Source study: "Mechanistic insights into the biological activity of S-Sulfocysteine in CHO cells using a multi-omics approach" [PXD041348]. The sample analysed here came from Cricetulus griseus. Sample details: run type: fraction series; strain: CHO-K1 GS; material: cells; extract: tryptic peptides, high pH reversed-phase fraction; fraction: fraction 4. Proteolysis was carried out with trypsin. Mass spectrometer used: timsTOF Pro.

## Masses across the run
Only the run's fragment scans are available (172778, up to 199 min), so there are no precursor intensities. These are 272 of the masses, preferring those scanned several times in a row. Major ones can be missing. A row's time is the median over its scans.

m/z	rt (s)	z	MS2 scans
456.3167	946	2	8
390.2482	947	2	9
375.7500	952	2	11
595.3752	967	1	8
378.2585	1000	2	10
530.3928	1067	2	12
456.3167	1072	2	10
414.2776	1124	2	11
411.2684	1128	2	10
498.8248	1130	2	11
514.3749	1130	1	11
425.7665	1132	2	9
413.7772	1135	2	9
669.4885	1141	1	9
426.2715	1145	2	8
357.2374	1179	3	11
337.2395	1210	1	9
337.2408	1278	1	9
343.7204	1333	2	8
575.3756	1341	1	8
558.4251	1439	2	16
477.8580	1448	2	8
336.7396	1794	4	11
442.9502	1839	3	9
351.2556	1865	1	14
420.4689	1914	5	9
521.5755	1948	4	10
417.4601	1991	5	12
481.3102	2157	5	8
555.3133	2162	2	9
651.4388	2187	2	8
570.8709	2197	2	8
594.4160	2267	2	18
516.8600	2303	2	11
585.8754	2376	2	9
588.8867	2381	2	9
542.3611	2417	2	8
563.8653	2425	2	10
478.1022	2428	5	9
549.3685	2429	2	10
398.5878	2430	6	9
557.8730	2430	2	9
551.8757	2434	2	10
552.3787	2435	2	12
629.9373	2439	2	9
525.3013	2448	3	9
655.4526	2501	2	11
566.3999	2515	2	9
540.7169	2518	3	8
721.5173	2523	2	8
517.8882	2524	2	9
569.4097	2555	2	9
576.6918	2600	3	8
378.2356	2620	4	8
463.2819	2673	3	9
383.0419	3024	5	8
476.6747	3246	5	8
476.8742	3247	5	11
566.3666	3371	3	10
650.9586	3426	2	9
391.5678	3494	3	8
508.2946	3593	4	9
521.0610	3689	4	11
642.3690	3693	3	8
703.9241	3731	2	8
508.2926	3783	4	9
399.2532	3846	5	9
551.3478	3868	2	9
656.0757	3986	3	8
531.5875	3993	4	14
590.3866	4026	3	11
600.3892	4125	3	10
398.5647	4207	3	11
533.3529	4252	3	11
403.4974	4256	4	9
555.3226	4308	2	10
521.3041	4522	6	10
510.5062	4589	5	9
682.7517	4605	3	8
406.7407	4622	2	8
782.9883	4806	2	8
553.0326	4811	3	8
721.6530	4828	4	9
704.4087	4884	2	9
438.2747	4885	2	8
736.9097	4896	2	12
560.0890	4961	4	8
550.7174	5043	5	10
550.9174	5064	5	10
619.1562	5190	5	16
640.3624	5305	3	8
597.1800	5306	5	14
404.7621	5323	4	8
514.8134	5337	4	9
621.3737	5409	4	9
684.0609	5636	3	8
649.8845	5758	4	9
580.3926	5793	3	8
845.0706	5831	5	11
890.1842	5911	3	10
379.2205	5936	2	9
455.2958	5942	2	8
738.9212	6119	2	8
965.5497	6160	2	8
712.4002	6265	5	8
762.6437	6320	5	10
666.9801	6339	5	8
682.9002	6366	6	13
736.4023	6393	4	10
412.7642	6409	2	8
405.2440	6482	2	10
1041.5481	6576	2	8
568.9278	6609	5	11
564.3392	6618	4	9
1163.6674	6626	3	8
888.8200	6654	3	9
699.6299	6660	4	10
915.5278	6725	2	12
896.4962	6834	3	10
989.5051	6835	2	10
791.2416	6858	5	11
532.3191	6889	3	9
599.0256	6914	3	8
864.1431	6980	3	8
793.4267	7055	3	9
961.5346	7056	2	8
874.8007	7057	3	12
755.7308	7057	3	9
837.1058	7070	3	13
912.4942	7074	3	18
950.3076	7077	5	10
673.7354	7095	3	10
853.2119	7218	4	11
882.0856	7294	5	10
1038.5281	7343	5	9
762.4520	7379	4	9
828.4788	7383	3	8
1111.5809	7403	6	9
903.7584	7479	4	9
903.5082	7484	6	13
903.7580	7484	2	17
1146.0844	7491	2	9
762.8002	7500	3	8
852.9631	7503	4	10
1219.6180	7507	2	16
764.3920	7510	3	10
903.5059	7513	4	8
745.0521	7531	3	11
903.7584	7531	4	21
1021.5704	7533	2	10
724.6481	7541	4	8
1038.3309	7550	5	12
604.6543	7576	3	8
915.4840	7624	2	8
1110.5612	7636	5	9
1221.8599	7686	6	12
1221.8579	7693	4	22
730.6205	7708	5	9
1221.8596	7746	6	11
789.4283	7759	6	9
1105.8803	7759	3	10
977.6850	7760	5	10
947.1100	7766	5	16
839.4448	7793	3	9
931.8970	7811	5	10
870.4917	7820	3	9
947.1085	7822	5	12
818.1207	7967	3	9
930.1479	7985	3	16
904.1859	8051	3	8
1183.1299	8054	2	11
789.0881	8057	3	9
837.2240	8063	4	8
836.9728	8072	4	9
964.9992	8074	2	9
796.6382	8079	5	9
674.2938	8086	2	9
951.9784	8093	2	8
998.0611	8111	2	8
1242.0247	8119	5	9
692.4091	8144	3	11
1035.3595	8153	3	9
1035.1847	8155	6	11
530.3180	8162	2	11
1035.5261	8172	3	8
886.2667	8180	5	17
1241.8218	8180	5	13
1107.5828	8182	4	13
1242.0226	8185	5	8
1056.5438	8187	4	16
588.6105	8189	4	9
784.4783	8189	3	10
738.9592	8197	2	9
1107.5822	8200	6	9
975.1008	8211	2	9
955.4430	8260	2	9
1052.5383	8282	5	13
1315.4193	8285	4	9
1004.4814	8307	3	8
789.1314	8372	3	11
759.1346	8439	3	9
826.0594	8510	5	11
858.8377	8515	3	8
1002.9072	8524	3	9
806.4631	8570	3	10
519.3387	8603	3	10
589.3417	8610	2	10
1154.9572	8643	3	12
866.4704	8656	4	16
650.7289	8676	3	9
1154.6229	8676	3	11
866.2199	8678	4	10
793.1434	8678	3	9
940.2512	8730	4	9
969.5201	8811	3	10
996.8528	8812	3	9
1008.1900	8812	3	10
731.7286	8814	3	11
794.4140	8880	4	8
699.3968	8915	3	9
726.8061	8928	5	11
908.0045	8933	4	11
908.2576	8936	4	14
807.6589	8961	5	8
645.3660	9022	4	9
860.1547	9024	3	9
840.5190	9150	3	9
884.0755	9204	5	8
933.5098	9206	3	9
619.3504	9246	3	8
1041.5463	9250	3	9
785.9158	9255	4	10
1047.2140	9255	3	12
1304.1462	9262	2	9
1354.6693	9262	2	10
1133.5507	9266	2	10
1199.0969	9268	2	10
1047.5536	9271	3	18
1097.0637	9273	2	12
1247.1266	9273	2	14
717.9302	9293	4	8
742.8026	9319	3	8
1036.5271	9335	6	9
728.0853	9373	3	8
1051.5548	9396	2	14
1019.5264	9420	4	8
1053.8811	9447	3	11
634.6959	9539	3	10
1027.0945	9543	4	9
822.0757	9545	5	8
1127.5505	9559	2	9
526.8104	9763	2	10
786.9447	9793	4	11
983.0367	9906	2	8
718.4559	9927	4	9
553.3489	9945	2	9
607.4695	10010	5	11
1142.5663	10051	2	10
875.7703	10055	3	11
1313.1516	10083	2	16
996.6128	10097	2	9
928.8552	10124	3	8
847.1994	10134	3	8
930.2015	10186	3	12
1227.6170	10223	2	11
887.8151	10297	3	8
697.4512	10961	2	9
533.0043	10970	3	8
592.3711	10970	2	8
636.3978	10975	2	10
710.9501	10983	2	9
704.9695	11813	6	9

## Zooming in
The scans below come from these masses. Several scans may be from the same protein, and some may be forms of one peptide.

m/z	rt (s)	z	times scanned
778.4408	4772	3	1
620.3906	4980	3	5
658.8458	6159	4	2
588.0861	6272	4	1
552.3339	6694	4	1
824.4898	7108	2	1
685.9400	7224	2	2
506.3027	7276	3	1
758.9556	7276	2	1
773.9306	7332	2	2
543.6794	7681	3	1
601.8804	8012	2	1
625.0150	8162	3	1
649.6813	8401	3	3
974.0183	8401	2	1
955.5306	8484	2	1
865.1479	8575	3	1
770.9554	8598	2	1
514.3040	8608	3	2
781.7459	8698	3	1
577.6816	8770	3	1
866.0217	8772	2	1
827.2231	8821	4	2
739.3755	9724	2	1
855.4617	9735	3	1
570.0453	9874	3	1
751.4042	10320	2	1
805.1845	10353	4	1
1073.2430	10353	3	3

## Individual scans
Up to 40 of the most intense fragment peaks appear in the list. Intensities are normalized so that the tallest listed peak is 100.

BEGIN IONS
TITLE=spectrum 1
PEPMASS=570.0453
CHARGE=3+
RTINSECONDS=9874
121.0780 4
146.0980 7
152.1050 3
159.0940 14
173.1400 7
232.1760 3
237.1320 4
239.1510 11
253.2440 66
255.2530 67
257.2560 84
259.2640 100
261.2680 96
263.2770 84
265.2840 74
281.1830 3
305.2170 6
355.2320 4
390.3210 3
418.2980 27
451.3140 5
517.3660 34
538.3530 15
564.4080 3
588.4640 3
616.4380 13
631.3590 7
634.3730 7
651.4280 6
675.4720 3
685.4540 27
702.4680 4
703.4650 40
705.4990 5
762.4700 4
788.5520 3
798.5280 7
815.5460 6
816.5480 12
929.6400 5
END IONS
Leading candidate: [+304.2071]-LVVSLLQLSK[+304.2071] (firm)
Annotated peaks: 451.3140 -> y1, 538.3530 -> y2, 651.4280 -> y3, 418.2980 -> b1, 517.3660 -> b2, 616.4380 -> b3, 703.4650 -> b4, 816.5480 -> b5, 929.6400 -> b6, 762.4700 -> y4-NH3, 685.4540 -> b4-H2O, 798.5280 -> b5-H2O, 675.4720 -> a4, 788.5520 -> a5, 355.2320 -> int(LLQ)

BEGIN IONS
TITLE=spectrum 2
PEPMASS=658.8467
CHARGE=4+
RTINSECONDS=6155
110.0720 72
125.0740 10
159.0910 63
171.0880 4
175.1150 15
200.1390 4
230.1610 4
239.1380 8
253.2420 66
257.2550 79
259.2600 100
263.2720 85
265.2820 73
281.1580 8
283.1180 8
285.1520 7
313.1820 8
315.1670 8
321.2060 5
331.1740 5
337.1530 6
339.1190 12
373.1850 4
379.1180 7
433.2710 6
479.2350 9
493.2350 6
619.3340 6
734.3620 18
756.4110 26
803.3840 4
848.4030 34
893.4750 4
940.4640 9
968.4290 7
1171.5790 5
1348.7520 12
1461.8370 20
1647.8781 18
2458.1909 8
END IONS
Leading candidate: [+304.2071]-QGEDNHWIC[+57.0215]K[+304.2071]PWNLAR (firm)
Annotated peaks: 756.4110 -> y6, 1348.7520 -> y8, 1461.8370 -> y9, 433.2710 -> b1, 619.3340 -> b3, 734.3620 -> b4, 848.4030 -> b5, 493.2350 -> b6++, 968.4290 -> b6-NH3, 110.0720 -> H immonium, 159.0910 -> W immonium

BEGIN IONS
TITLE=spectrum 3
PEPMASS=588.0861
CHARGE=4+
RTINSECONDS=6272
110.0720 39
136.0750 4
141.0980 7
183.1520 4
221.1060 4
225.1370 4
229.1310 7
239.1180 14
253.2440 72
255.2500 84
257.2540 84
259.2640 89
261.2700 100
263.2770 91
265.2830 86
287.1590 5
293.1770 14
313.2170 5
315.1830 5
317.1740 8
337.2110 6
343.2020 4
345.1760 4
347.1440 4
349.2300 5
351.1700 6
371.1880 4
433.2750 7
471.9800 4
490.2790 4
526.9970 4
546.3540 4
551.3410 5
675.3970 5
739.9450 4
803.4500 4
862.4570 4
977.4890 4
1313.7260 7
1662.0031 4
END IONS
Leading candidate: [+304.2071]-QLEQHK[+304.2071]DQMLALMR (good)
Annotated peaks: 490.2790 -> y4, 862.4570 -> y7, 977.4890 -> y8, 433.2750 -> b1, 546.3540 -> b2, 675.3970 -> b3, 803.4500 -> b4, 110.0720 -> H immonium

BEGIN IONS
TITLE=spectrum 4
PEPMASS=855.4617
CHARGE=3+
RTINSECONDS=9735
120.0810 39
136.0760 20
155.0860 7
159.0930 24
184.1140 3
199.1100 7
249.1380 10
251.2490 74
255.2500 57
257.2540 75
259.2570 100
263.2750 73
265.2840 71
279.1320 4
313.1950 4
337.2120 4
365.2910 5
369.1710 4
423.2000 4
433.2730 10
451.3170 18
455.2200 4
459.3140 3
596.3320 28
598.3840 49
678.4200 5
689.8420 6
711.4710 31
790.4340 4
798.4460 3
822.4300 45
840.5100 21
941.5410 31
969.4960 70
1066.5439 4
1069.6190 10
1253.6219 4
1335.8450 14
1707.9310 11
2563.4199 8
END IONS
Leading candidate: [+304.2071]-QYPEFPWSGVQTEIFK[+304.2071] (firm)
Annotated peaks: 451.3170 -> y1, 598.3840 -> y2, 711.4710 -> y3, 840.5100 -> y4, 1069.6190 -> y6, 798.4460 -> y11++, 433.2730 -> b1, 596.3320 -> b2, 822.4300 -> b4, 969.4960 -> b5, 1066.5439 -> b6, 120.0810 -> F immonium, 136.0760 -> Y immonium, 159.0930 -> W immonium

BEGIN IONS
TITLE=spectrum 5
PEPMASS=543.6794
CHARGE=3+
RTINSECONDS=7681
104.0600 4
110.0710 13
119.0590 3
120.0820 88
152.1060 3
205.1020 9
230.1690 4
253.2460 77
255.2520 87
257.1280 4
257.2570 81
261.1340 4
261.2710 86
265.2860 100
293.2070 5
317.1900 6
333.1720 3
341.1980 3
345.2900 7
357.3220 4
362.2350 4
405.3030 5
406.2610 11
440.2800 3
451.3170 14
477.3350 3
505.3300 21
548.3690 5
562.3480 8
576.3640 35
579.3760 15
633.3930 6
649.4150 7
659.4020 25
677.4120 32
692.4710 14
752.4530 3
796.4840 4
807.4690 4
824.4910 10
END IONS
Leading candidate: [+304.2071]-TVATFILQK[+304.2071] (firm)
Annotated peaks: 451.3170 -> y1, 579.3760 -> y2, 692.4710 -> y3, 406.2610 -> b1, 505.3300 -> b2, 576.3640 -> b3, 677.4120 -> b4, 824.4910 -> b5, 562.3480 -> y2-NH3, 659.4020 -> b4-H2O, 477.3350 -> a2, 548.3690 -> a3, 649.4150 -> a4, 796.4840 -> a5, 120.0820 -> F immonium

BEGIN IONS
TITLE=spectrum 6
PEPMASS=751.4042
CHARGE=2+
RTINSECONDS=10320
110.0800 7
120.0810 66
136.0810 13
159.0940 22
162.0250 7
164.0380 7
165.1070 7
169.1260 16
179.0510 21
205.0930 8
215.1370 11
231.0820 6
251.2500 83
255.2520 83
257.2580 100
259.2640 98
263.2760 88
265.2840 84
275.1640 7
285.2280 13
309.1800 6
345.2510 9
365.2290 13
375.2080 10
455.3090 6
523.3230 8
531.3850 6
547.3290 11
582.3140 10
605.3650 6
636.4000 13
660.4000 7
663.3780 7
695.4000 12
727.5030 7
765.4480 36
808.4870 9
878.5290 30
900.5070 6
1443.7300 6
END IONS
Leading candidate: [+304.2071]-AFIELFQVAC[+57.0215] (fair)
Annotated peaks: 179.0510 -> y1, 523.3230 -> b2, 636.4000 -> b3, 765.4480 -> b4, 878.5290 -> b5, 120.0810 -> F immonium

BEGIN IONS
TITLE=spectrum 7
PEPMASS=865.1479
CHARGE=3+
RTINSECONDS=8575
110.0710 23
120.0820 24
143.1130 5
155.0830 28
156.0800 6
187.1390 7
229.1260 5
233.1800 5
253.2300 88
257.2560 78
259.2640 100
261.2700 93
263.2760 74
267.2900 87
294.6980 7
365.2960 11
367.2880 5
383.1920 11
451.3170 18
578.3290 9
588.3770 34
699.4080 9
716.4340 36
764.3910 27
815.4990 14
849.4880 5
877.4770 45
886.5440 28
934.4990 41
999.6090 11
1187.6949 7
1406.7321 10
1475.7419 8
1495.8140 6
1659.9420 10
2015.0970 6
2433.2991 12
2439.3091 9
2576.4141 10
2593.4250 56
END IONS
Leading candidate: [+304.2071]-C[+57.0215]LGEIGPLDFSTIAVQHK[+304.2071] (firm)
Annotated peaks: 451.3170 -> y1, 588.3770 -> y2, 294.6980 -> y2++, 716.4340 -> y3, 815.4990 -> y4, 886.5440 -> y5, 999.6090 -> y6, 1187.6949 -> y8, 1659.9420 -> y12, 578.3290 -> b2, 764.3910 -> b4, 877.4770 -> b5, 934.4990 -> b6, 1406.7321 -> b10, 699.4080 -> y3-NH3, 1475.7419 -> b11-H2O, 2593.4250 -> precursor, 383.1920 -> int(GPLD), 110.0710 -> H immonium, 120.0820 -> F immonium

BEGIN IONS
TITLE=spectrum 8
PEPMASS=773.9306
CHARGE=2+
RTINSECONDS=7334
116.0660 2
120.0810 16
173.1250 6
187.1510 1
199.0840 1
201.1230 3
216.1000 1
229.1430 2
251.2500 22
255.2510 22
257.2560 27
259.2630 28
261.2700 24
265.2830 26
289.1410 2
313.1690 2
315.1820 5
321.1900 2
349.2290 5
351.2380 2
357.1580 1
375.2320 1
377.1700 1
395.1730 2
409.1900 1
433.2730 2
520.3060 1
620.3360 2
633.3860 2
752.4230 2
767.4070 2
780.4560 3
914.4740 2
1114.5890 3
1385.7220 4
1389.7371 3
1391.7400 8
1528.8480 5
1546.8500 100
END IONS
Leading candidate: [+304.2071]-QSLFFGSLTSR (good)
Annotated peaks: 620.3360 -> y6, 767.4070 -> y7, 914.4740 -> y8, 1114.5890 -> y10, 433.2730 -> b1, 520.3060 -> b2, 633.3860 -> b3, 780.4560 -> b4, 1546.8500 -> precursor, 120.0810 -> F immonium

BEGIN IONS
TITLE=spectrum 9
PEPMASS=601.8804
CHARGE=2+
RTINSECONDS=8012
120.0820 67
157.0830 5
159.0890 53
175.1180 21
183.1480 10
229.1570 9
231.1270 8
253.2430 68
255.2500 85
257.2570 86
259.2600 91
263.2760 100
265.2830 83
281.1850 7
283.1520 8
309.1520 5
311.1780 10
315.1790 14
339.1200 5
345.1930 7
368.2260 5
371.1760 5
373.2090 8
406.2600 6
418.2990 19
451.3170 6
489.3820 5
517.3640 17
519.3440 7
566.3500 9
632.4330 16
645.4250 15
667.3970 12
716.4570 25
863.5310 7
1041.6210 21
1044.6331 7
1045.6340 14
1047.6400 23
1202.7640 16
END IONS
Leading candidate: [+304.2071]-TLLWPLR (speculative)
Annotated peaks: 175.1180 -> y1, 406.2600 -> b1, 519.3440 -> b2, 632.4330 -> b3, 368.2260 -> y3-NH3, 667.3970 -> y5-NH3, 1202.7640 -> precursor, 159.0890 -> W immonium

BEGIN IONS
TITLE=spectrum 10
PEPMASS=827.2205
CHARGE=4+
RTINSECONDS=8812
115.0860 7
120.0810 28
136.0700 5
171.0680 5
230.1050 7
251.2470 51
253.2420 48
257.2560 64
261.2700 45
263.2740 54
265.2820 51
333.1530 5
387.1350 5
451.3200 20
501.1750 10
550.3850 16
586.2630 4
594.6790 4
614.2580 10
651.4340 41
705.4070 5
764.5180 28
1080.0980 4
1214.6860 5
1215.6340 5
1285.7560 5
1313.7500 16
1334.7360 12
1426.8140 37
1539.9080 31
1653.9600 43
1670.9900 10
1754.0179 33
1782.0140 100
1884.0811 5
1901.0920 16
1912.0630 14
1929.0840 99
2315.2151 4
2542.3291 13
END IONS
Leading candidate: [+304.2071]-ALSQERPQVLLNQFPC[+57.0215]ENLLTVK[+304.2071] (firm)
Annotated peaks: 451.3200 -> y1, 550.3850 -> y2, 651.4340 -> y3, 764.5180 -> y4, 1214.6860 -> b8, 1313.7500 -> b9, 1426.8140 -> b10, 1539.9080 -> b11, 1653.9600 -> b12, 1782.0140 -> b13, 1929.0840 -> b14, 2315.2151 -> b17, 2542.3291 -> b19, 705.4070 -> b10-NH3++, 1912.0630 -> b14-NH3, 1285.7560 -> a9, 1754.0179 -> a13, 1901.0920 -> a14, 387.1350 -> int(PC[+57.0215]E), 501.1750 -> int(PC[+57.0215]EN), 614.2580 -> int(PC[+57.0215]ENL), 120.0810 -> F immonium

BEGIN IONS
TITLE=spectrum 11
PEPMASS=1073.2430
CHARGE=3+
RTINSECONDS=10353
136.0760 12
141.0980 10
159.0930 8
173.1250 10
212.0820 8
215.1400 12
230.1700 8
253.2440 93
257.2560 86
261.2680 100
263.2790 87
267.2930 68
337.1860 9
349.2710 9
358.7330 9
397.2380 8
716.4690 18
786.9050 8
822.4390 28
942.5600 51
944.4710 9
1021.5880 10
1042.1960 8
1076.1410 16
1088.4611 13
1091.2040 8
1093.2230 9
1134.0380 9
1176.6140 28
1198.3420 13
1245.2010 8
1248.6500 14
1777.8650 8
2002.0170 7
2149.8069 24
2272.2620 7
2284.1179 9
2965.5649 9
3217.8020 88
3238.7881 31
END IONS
Leading candidate: [+304.2071]-C[+57.0215]MLLPWAPADLLDLSSSTPEPPAK[+304.2071] (tentative)
Annotated peaks: 716.4690 -> y4, 358.7330 -> y4++, 942.5600 -> y6, 822.4390 -> b4, 1176.6140 -> b7, 159.0930 -> W immonium

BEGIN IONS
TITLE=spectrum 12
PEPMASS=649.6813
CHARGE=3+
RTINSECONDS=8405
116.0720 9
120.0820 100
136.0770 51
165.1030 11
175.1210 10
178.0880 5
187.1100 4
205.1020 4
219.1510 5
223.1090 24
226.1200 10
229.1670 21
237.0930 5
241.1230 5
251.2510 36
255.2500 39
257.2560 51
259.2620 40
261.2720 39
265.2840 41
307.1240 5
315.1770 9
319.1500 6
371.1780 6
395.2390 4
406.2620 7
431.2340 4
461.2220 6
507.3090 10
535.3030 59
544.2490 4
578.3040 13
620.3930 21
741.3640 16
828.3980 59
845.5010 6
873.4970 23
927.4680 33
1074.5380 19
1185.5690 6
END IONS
Leading candidate: [+304.2071]-TELPQFVSYFQQR (firm)
Annotated peaks: 175.1210 -> y1, 431.2340 -> y3, 578.3040 -> y4, 741.3640 -> y5, 828.3980 -> y6, 927.4680 -> y7, 1074.5380 -> y8, 406.2620 -> b1, 535.3030 -> b2, 873.4970 -> b5, 1185.5690 -> y9-NH3, 507.3090 -> a2, 620.3930 -> a3, 845.5010 -> a5, 226.1200 -> int(PQ), 120.0820 -> F immonium, 136.0770 -> Y immonium

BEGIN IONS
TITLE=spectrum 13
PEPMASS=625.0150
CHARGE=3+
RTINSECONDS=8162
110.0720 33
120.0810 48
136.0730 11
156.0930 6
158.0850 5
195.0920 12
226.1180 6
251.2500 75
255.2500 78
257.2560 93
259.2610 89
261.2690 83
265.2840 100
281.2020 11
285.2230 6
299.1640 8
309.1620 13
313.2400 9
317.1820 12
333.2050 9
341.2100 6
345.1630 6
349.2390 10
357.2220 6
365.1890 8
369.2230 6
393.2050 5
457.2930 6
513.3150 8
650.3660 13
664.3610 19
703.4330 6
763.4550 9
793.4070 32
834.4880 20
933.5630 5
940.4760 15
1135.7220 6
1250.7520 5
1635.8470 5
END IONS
Leading candidate: [+304.2071]-MLDEFVALHGPALR (firm)
Annotated peaks: 513.3150 -> y5, 650.3660 -> y6, 763.4550 -> y7, 834.4880 -> y8, 933.5630 -> y9, 664.3610 -> b3, 793.4070 -> b4, 940.4760 -> b5, 317.1820 -> y6-NH3++, 226.1180 -> int(GPA), 110.0720 -> H immonium, 120.0810 -> F immonium

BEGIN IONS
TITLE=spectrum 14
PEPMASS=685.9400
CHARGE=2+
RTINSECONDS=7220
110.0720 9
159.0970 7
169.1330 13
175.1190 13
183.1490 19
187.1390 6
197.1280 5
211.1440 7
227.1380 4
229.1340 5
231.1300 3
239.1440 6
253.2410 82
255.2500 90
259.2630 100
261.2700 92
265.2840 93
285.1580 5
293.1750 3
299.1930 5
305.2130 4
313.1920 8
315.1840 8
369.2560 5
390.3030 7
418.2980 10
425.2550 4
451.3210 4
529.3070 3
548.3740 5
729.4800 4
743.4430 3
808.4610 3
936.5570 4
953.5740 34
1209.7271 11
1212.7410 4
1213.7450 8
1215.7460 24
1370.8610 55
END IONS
Leading candidate: [+304.2071]-LPLTISPVAR (fair)
Annotated peaks: 175.1190 -> y1, 529.3070 -> y5, 743.4430 -> y7, 953.5740 -> y9, 418.2980 -> b1, 729.4800 -> b4, 425.2550 -> y4-NH3, 936.5570 -> y9-NH3, 390.3030 -> a1, 1370.8610 -> precursor, 305.2130 -> cleaved tag

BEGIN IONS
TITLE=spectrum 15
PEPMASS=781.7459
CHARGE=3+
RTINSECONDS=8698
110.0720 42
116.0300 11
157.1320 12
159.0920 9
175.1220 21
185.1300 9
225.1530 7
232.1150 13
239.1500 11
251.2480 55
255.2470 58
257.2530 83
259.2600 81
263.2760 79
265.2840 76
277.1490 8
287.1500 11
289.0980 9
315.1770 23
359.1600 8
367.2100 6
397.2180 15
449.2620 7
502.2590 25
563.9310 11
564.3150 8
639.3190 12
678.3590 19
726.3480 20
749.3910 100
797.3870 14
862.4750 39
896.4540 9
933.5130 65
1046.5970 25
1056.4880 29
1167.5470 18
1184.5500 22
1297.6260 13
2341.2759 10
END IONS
Leading candidate: [+304.2071]-VC[+57.0215]NALALLQC[+57.0215]VASHPETR (firm)
Annotated peaks: 175.1220 -> y1, 502.2590 -> y4, 639.3190 -> y5, 726.3480 -> y6, 797.3870 -> y7, 896.4540 -> y8, 1056.4880 -> y9, 1184.5500 -> y10, 1297.6260 -> y11, 564.3150 -> b2, 678.3590 -> b3, 749.3910 -> b4, 862.4750 -> b5, 933.5130 -> b6, 1046.5970 -> b7, 157.1320 -> int(AL-CO), 185.1300 -> int(AL), 289.0980 -> int(QC[+57.0215]), 110.0720 -> H immonium

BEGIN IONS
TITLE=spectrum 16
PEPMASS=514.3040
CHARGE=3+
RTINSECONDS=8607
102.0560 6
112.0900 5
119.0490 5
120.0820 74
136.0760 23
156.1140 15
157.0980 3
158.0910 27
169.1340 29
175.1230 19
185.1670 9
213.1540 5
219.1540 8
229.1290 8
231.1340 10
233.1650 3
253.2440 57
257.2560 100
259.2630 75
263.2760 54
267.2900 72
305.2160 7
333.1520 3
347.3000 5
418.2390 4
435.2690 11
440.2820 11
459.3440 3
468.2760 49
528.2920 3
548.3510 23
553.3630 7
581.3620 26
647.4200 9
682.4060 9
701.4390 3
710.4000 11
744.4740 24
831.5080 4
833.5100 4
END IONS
Leading candidate: [+304.2071]-YIESPVLFLR (firm)
Annotated peaks: 435.2690 -> y3, 548.3510 -> y4, 647.4200 -> y5, 744.4740 -> y6, 831.5080 -> y7, 468.2760 -> b1, 581.3620 -> b2, 710.4000 -> b3, 158.0910 -> y1-NH3, 418.2390 -> y3-NH3, 440.2820 -> a1, 553.3630 -> a2, 682.4060 -> a3, 102.0560 -> E immonium, 120.0820 -> F immonium, 136.0760 -> Y immonium

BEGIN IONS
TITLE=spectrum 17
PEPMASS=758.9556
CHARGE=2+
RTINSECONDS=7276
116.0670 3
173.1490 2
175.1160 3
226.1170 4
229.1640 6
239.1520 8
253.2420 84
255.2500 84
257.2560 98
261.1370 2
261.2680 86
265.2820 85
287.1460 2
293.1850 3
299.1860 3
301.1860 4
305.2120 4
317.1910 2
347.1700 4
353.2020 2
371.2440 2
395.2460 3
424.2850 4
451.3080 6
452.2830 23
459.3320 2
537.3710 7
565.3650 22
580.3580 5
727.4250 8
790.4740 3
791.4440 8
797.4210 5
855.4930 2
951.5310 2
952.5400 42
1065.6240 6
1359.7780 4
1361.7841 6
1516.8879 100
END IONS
Leading candidate: [+304.2071]-FIPQFEK[+304.2071] (firm)
Annotated peaks: 580.3580 -> y2, 727.4250 -> y3, 855.4930 -> y4, 952.5400 -> y5, 1065.6240 -> y6, 452.2830 -> b1, 565.3650 -> b2, 790.4740 -> b4, 424.2850 -> a1, 537.3710 -> a2, 1516.8879 -> precursor, 305.2120 -> cleaved tag

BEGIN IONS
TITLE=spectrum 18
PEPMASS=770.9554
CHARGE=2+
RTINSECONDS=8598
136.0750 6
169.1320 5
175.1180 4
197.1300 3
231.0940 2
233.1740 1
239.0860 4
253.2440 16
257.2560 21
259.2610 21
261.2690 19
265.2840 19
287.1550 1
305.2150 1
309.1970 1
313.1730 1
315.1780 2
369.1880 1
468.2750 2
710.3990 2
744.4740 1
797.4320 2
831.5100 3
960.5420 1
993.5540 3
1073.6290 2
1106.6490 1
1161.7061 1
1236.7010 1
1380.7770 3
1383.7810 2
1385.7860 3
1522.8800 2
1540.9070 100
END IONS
Same neutral mass as scan 16, at another charge and at about the same time. Recurring here: scan 16's b1, b3, y6 and y7.
Leading candidate: [+304.2071]-YIESPVLFLR (good)
Annotated peaks: 175.1180 -> y1, 744.4740 -> y6, 831.5100 -> y7, 960.5420 -> y8, 1073.6290 -> y9, 468.2750 -> b1, 710.3990 -> b3, 797.4320 -> b4, 993.5540 -> b6, 1106.6490 -> b7, 1540.9070 -> precursor, 136.0750 -> Y immonium, 305.2150 -> cleaved tag

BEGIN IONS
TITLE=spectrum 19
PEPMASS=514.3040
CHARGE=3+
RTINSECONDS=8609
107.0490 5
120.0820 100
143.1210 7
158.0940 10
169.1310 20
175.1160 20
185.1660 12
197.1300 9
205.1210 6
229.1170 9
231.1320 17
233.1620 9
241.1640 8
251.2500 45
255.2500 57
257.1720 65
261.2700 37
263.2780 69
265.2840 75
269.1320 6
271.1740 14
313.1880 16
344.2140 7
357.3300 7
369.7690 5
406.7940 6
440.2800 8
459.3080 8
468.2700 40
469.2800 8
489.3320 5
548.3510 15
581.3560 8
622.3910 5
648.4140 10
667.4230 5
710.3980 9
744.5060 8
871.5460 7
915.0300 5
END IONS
The same precursor as scan 16 and at about the same time. Shared peaks include scan 16's b1, b2, b3 and y4.
Leading candidate: [+304.2071]-YIESPVLFLR (firm)
Annotated peaks: 175.1160 -> y1, 548.3510 -> y4, 468.2700 -> b1, 581.3560 -> b2, 710.3980 -> b3, 158.0940 -> y1-NH3, 271.1740 -> y2-NH3, 440.2800 -> a1, 120.0820 -> F immonium

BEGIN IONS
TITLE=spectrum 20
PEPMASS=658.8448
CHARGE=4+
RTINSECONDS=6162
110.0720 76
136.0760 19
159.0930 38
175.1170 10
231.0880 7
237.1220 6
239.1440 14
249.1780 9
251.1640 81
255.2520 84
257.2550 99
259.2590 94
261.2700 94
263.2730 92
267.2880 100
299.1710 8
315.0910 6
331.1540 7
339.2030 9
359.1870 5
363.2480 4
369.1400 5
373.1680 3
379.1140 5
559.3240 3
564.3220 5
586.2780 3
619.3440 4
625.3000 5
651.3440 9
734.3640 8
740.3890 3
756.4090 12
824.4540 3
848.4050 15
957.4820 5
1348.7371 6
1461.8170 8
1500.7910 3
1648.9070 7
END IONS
Same precursor as scan 2 and at about the same time. Recurring here: scan 2's b3, b4, b5, y6, y8 and y9.
Leading candidate: [+304.2071]-QGEDNHWIC[+57.0215]K[+304.2071]PWNLAR (firm)
Annotated peaks: 175.1170 -> y1, 756.4090 -> y6, 1348.7371 -> y8, 1461.8170 -> y9, 824.4540 -> y10++, 619.3440 -> b3, 734.3640 -> b4, 848.4050 -> b5, 586.2780 -> b7++, 110.0720 -> H immonium, 159.0930 -> W immonium

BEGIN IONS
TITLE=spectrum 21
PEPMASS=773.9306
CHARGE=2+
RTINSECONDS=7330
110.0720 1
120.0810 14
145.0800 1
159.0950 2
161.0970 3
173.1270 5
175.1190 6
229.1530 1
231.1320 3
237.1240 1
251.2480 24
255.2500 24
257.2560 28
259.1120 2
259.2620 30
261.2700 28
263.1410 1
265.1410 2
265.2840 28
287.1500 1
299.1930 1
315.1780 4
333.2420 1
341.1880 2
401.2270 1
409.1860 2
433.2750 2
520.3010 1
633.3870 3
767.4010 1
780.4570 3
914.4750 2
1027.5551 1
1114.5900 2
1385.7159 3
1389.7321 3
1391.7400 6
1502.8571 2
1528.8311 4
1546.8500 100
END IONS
Same precursor as scan 8 and at about the same time. The peaks in common include scan 8's b1, b2, b3, b4, y7, y8 and y10.
Leading candidate: [+304.2071]-QSLFFGSLTSR (good)
Annotated peaks: 175.1190 -> y1, 767.4010 -> y7, 914.4750 -> y8, 1027.5551 -> y9, 1114.5900 -> y10, 433.2750 -> b1, 520.3010 -> b2, 633.3870 -> b3, 780.4570 -> b4, 1546.8500 -> precursor, 120.0810 -> F immonium

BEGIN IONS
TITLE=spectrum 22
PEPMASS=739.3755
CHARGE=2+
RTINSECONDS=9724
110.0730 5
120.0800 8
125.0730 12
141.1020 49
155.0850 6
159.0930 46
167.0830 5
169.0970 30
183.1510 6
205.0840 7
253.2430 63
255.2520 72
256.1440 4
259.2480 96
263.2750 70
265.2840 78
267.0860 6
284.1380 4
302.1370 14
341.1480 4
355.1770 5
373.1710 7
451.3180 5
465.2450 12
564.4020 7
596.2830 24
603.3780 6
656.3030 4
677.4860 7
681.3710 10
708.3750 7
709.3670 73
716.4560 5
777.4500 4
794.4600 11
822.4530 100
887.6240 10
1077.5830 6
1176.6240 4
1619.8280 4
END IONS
Leading candidate: [+304.2071]-C[+57.0215]MLLPWAPAD (firm)
Annotated peaks: 205.0840 -> y2, 302.1370 -> y3, 373.1710 -> y4, 656.3030 -> y6, 465.2450 -> b1, 596.2830 -> b2, 709.3670 -> b3, 822.4530 -> b4, 1176.6240 -> b7, 681.3710 -> a3, 794.4600 -> a4, 355.1770 -> int(PWA), 159.0930 -> W immonium

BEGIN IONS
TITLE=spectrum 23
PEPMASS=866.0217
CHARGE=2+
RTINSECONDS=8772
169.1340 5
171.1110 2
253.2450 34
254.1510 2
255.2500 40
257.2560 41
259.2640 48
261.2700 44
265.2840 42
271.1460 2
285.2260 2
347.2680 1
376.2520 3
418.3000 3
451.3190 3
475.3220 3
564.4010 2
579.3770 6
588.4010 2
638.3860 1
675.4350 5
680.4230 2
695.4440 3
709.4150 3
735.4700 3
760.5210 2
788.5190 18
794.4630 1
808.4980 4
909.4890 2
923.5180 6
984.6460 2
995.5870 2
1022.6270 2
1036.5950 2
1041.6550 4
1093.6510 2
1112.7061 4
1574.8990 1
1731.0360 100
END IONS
Leading candidate: [+304.2071]-AVYAVDLMLK[+304.2071] (good)
Annotated peaks: 451.3190 -> y1, 564.4010 -> y2, 695.4440 -> y3, 1022.6270 -> y6, 1093.6510 -> y7, 376.2520 -> b1, 475.3220 -> b2, 638.3860 -> b3, 709.4150 -> b4, 808.4980 -> b5, 923.5180 -> b6, 1036.5950 -> b7, 1731.0360 -> precursor

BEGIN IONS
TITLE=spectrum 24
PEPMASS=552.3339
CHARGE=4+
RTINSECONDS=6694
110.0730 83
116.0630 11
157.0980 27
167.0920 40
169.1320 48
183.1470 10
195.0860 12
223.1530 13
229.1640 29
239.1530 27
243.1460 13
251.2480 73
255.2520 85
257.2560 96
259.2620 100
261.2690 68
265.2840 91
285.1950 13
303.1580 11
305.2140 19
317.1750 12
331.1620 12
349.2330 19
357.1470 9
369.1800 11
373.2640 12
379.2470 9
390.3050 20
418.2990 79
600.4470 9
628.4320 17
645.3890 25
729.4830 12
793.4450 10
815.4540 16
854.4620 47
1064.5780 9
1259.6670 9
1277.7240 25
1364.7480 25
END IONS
Leading candidate: [+304.2071]-LPLTISPVARPQGHIFR (good)
Annotated peaks: 854.4620 -> y7, 1277.7240 -> y11, 1364.7480 -> y12, 418.2990 -> b1, 628.4320 -> b3, 729.4830 -> b4, 1064.5780 -> y9-NH3, 390.3050 -> a1, 600.4470 -> a3, 110.0730 -> H immonium, 305.2140 -> cleaved tag

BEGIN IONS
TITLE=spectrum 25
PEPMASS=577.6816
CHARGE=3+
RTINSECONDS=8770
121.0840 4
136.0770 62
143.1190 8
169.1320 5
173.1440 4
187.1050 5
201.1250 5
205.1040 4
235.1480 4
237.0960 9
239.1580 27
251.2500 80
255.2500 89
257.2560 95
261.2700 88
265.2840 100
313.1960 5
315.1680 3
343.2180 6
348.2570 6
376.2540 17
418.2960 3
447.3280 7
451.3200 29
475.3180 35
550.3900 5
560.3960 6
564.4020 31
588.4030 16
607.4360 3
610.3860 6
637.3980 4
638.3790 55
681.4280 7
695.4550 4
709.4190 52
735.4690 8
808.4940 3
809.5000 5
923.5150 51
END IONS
The same neutral mass as scan 23, at another charge and at about the same time. Shared peaks include scan 23's b2, b3, b4, b5, b6, y1, y2 and y3.
Leading candidate: [+304.2071]-AVYAVDLMLK[+304.2071] (firm)
Annotated peaks: 451.3200 -> y1, 564.4020 -> y2, 695.4550 -> y3, 376.2540 -> b1, 475.3180 -> b2, 638.3790 -> b3, 709.4190 -> b4, 808.4940 -> b5, 923.5150 -> b6, 348.2570 -> a1, 447.3280 -> a2, 610.3860 -> a3, 681.4280 -> a4, 136.0770 -> Y immonium

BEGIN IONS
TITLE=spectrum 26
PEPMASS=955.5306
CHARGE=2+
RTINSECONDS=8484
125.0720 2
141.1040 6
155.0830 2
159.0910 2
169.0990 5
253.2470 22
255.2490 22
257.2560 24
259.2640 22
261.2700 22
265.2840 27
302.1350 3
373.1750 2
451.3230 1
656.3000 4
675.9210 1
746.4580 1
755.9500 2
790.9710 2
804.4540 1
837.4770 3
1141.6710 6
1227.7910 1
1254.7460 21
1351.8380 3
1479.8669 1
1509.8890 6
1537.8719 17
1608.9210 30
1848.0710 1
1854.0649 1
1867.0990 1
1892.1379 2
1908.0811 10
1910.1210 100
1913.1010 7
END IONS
Compared with scan 22, this peptide measures about 432.31 Da heavier. The peaks in common include that scan's y3, y4 and y6. Moved by the same mass: that scan's b3 to 1141.6710 (b4 here), b4 to 1254.7460 (b5 here), b7 to 1608.9210 (b8 here).
Leading candidate: [+304.2071]-K[+304.2071]C[+57.0215]MLLPWAPAD (fair)
Annotated peaks: 302.1350 -> y3, 373.1750 -> y4, 656.3000 -> y6, 1141.6710 -> b4, 1254.7460 -> b5, 1537.8719 -> b7, 1608.9210 -> b8, 1509.8890 -> a7, 159.0910 -> W immonium

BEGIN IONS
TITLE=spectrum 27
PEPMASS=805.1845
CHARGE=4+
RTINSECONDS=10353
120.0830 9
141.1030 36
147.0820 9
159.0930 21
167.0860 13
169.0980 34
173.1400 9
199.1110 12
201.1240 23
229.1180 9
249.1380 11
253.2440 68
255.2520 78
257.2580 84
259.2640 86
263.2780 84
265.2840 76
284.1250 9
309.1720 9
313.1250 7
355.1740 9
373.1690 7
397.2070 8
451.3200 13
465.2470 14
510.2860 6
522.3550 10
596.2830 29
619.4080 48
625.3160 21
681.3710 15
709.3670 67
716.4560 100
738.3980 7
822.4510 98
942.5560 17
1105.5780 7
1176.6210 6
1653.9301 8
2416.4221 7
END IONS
Relative to scan 22, the neutral mass is about 1739.97 Da heavier. Recurring here: that scan's b1, b2, b3, b4 and b7.
Leading candidate: [+304.2071]-C[+57.0215]MLLPWAPADLLDLSSSTPEPPAK[+304.2071] (good)
Annotated peaks: 451.3200 -> y1, 522.3550 -> y2, 619.4080 -> y3, 716.4560 -> y4, 942.5560 -> y6, 465.2470 -> b1, 596.2830 -> b2, 709.3670 -> b3, 822.4510 -> b4, 1105.5780 -> b6, 1176.6210 -> b7, 681.3710 -> a3, 284.1250 -> int(PAD), 355.1740 -> int(PWA), 373.1690 -> int(SSTP), 397.2070 -> int(PADL), 625.3160 -> int(PADLLD), 159.0930 -> W immonium

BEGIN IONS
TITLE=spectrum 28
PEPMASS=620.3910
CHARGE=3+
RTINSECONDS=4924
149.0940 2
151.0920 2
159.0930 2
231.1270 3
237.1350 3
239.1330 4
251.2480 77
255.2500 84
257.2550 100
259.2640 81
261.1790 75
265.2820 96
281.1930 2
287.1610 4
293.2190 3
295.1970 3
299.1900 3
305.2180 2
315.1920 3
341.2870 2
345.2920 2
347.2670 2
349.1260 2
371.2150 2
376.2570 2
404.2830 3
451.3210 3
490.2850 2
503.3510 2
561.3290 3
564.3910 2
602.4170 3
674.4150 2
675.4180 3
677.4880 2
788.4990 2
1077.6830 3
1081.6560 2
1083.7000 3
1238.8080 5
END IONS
Leading candidate: [+304.2071]-VVVVDC[+57.0215]K[+304.2071]K[+304.2071] (good)
Annotated peaks: 451.3210 -> y1, 404.2830 -> b1, 503.3510 -> b2, 602.4170 -> b3

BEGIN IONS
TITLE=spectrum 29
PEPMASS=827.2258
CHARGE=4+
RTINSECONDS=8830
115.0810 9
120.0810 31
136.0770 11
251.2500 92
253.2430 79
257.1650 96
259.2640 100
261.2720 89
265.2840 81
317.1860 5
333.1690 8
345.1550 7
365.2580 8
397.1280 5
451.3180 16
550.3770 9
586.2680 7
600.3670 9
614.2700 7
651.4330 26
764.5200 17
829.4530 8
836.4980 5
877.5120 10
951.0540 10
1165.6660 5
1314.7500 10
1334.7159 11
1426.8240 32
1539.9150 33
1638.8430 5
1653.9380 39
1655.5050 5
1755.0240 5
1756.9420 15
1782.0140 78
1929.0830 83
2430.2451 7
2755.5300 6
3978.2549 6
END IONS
The same precursor as scan 10 and at about the same time. The peaks in common include scan 10's b10, b11, b13, b14, y1, y3 and y4.
Leading candidate: [+304.2071]-ALSQERPQVLLNQFPC[+57.0215]ENLLTVK[+304.2071] (good)
Annotated peaks: 451.3180 -> y1, 651.4330 -> y3, 764.5200 -> y4, 1426.8240 -> b10, 1539.9150 -> b11, 1782.0140 -> b13, 1929.0830 -> b14, 120.0810 -> F immonium

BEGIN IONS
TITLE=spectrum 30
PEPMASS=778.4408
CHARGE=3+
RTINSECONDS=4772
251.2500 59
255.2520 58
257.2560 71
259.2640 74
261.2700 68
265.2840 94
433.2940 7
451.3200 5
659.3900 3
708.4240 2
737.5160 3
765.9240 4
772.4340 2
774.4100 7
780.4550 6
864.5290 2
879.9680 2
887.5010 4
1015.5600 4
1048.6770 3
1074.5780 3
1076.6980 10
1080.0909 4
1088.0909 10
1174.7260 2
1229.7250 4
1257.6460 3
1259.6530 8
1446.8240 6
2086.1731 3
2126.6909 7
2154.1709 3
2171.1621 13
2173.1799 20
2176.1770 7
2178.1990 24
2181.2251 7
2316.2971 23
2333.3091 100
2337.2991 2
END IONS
Leading candidate: [+304.2071]-K[+304.2071]QPNPGSELC[+57.0215]YK[+304.2071] (good)
Annotated peaks: 451.3200 -> y1, 774.4100 -> y3, 887.5010 -> y4, 1257.6460 -> y8, 737.5160 -> b1, 433.2940 -> b2++, 659.3900 -> b7++, 1446.8240 -> b8, 780.4550 -> b9++, 772.4340 -> precursor-H2O+++, 2333.3091 -> precursor

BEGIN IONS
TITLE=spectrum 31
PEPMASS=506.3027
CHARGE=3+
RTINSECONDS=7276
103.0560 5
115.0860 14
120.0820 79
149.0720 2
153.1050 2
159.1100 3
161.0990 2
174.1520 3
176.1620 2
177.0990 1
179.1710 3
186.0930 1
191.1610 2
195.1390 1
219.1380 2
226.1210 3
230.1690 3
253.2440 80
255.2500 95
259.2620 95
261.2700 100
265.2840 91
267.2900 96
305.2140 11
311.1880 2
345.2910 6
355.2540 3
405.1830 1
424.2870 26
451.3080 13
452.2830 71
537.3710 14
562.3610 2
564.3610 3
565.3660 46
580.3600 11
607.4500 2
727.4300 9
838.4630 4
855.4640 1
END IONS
The same neutral mass as scan 17, at another charge and at about the same time. The peaks in common include that scan's b1, b2, y2 and y3.
Leading candidate: [+304.2071]-FIPQFEK[+304.2071] (good)
Annotated peaks: 580.3600 -> y2, 727.4300 -> y3, 452.2830 -> b1, 565.3660 -> b2, 562.3610 -> y2-H2O, 838.4630 -> y4-NH3, 424.2870 -> a1, 537.3710 -> a2, 120.0820 -> F immonium, 305.2140 -> cleaved tag

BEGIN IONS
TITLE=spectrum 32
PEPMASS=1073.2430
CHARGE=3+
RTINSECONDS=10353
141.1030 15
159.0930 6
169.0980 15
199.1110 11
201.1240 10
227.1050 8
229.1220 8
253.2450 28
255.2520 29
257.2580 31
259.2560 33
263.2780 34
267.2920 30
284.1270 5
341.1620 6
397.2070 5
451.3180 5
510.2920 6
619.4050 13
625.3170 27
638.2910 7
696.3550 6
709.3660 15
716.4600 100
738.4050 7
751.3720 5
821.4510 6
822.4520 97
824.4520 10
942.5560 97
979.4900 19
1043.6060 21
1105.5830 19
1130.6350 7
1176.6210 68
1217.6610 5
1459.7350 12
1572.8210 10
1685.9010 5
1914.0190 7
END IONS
The same neutral mass as scan 27, at another charge and at about the same time. Shared peaks include that scan's b3, b4, b6, b7, y1, y3, y4 and y6.
Leading candidate: [+304.2071]-C[+57.0215]MLLPWAPADLLDLSSSTPEPPAK[+304.2071] (firm)
Annotated peaks: 451.3180 -> y1, 619.4050 -> y3, 716.4600 -> y4, 942.5560 -> y6, 1043.6060 -> y7, 1130.6350 -> y8, 1217.6610 -> y9, 709.3660 -> b3, 822.4520 -> b4, 1105.5830 -> b6, 1176.6210 -> b7, 1459.7350 -> b10, 1572.8210 -> b11, 1685.9010 -> b12, 1914.0190 -> b14, 141.1030 -> int(AP-CO), 169.0980 -> int(AP), 201.1240 -> int(LS), 397.2070 -> int(PADL), 510.2920 -> int(PADLL), 625.3170 -> int(PADLLD), 638.2910 -> int(PWAPAD), 159.0930 -> W immonium

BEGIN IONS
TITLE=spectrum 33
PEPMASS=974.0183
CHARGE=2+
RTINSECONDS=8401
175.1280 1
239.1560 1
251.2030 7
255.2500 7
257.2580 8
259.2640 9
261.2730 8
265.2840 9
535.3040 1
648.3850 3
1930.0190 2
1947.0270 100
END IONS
Leading candidate: [+304.2071]-TELPQFVSYFQQR (tentative)
Annotated peaks: 535.3040 -> b2, 648.3850 -> b3, 1947.0270 -> precursor

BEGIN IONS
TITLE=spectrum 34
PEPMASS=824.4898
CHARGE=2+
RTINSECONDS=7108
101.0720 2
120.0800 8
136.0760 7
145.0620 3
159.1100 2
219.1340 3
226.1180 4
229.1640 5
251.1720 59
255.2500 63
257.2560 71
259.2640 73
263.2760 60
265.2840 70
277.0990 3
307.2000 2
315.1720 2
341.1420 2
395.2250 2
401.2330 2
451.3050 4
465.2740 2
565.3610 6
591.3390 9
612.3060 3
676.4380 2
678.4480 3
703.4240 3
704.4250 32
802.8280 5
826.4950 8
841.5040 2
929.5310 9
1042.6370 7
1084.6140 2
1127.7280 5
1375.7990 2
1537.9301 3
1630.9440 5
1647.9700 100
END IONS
Leading candidate: [+304.2071]-FLQNYINK[+304.2071] (good)
Annotated peaks: 678.4480 -> y3, 841.5040 -> y4, 565.3610 -> b2, 1647.9700 -> precursor, 101.0720 -> Q immonium, 120.0800 -> F immonium, 136.0760 -> Y immonium

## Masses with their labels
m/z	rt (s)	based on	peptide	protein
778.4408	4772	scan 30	[+304.2071]-K[+304.2071]QPNPGSELC[+57.0215]YK[+304.2071]	Ttll12
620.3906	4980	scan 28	[+304.2071]-VVVVDC[+57.0215]K[+304.2071]K[+304.2071]	Timm50
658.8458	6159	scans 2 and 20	[+304.2071]-QGEDNHWIC[+57.0215]K[+304.2071]PWNLAR	Ttll12
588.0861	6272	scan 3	[+304.2071]-QLEQHK[+304.2071]DQMLALMR	Serine-protein kinase ATM (A0A9J7G270)
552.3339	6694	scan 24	[+304.2071]-LPLTISPVARPQGHIFR	Ttll12
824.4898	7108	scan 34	[+304.2071]-FLQNYINK[+304.2071]	Serine-protein kinase ATM (A0A9J7G270)
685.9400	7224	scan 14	[+304.2071]-LPLTISPVAR (uncertain)	Ttll12, if the peptide is right
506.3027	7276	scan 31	[+304.2071]-FIPQFEK[+304.2071]	Ttll12
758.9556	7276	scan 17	[+304.2071]-FIPQFEK[+304.2071]	Ttll12
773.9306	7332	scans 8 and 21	[+304.2071]-QSLFFGSLTSR	Timm50
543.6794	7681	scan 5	[+304.2071]-TVATFILQK[+304.2071]	Cnot9
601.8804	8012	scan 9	[+304.2071]-TLLWPLR (only a guess)	Ttll12, if the peptide is right
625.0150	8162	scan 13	[+304.2071]-MLDEFVALHGPALR	Ttll12
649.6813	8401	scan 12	[+304.2071]-TELPQFVSYFQQR	Ttll12
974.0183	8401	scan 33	[+304.2071]-TELPQFVSYFQQR (uncertain)	Ttll12, if the peptide is right
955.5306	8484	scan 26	[+304.2071]-K[+304.2071]C[+57.0215]MLLPWAPAD (uncertain)	Ttll12, if the peptide is right
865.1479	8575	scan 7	[+304.2071]-C[+57.0215]LGEIGPLDFSTIAVQHK[+304.2071]	Serine-protein kinase ATM (A0A9J7G270)
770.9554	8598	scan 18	[+304.2071]-YIESPVLFLR	Ttll12
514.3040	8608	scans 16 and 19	[+304.2071]-YIESPVLFLR	Ttll12
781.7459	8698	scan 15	[+304.2071]-VC[+57.0215]NALALLQC[+57.0215]VASHPETR	Cnot9
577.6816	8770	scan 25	[+304.2071]-AVYAVDLMLK[+304.2071]	Ttll12
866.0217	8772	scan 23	[+304.2071]-AVYAVDLMLK[+304.2071]	Ttll12
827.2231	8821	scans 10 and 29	[+304.2071]-ALSQERPQVLLNQFPC[+57.0215]ENLLTVK[+304.2071]	Ttll12
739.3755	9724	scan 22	[+304.2071]-C[+57.0215]MLLPWAPAD	Ttll12
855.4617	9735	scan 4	[+304.2071]-QYPEFPWSGVQTEIFK[+304.2071]	Ttll12
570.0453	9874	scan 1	[+304.2071]-LVVSLLQLSK[+304.2071]	Serine-protein kinase ATM (A0A9J7G270)
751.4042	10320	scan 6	[+304.2071]-AFIELFQVAC[+57.0215] (uncertain)	Ttll12, if the peptide is right
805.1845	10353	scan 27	[+304.2071]-C[+57.0215]MLLPWAPADLLDLSSSTPEPPAK[+304.2071]	Ttll12
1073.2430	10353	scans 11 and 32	[+304.2071]-C[+57.0215]MLLPWAPADLLDLSSSTPEPPAK[+304.2071]	Ttll12

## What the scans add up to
- Scans 1, 3, 7 and 34: 4 peptides of Serine-protein kinase ATM (LOC100754226, A0A9J7G270). These scans cover residues 63-70, 1619-1632, 1646-1655 and 1673-1690 of its 3061 residues.
- Scans 2, 4, 10, 12, 13, 16, 17, 18, 19, 20, 22, 23, 24, 25, 27, 29, 30, 31 and 32: 12 peptides of Tubulin tyrosine ligase-like family, member 12 (Ttll12, G3HXU0). These scans cover residues 37-50, 100-111, 265-288, 301-317, 357-379, 406-418, 421-436, 463-472, 542-564 and 590-599 of its 655 residues. Scans 6, 9, 11, 14, 26 and 33 may belong here too.
- Scans 5 and 15: 2 peptides of CCR4-NOT transcription complex subunit 9 (Cnot9, G3HWH2). These scans cover residues 90-107 and 180-188 of its 299 residues.
- Scans 8, 21 and 28: 2 peptides of Mitochondrial import inner membrane translocase subunit TIM50 (Timm50, A0A9J7GGM2). These scans cover residues 326-333 and 417-427 of its 435 residues.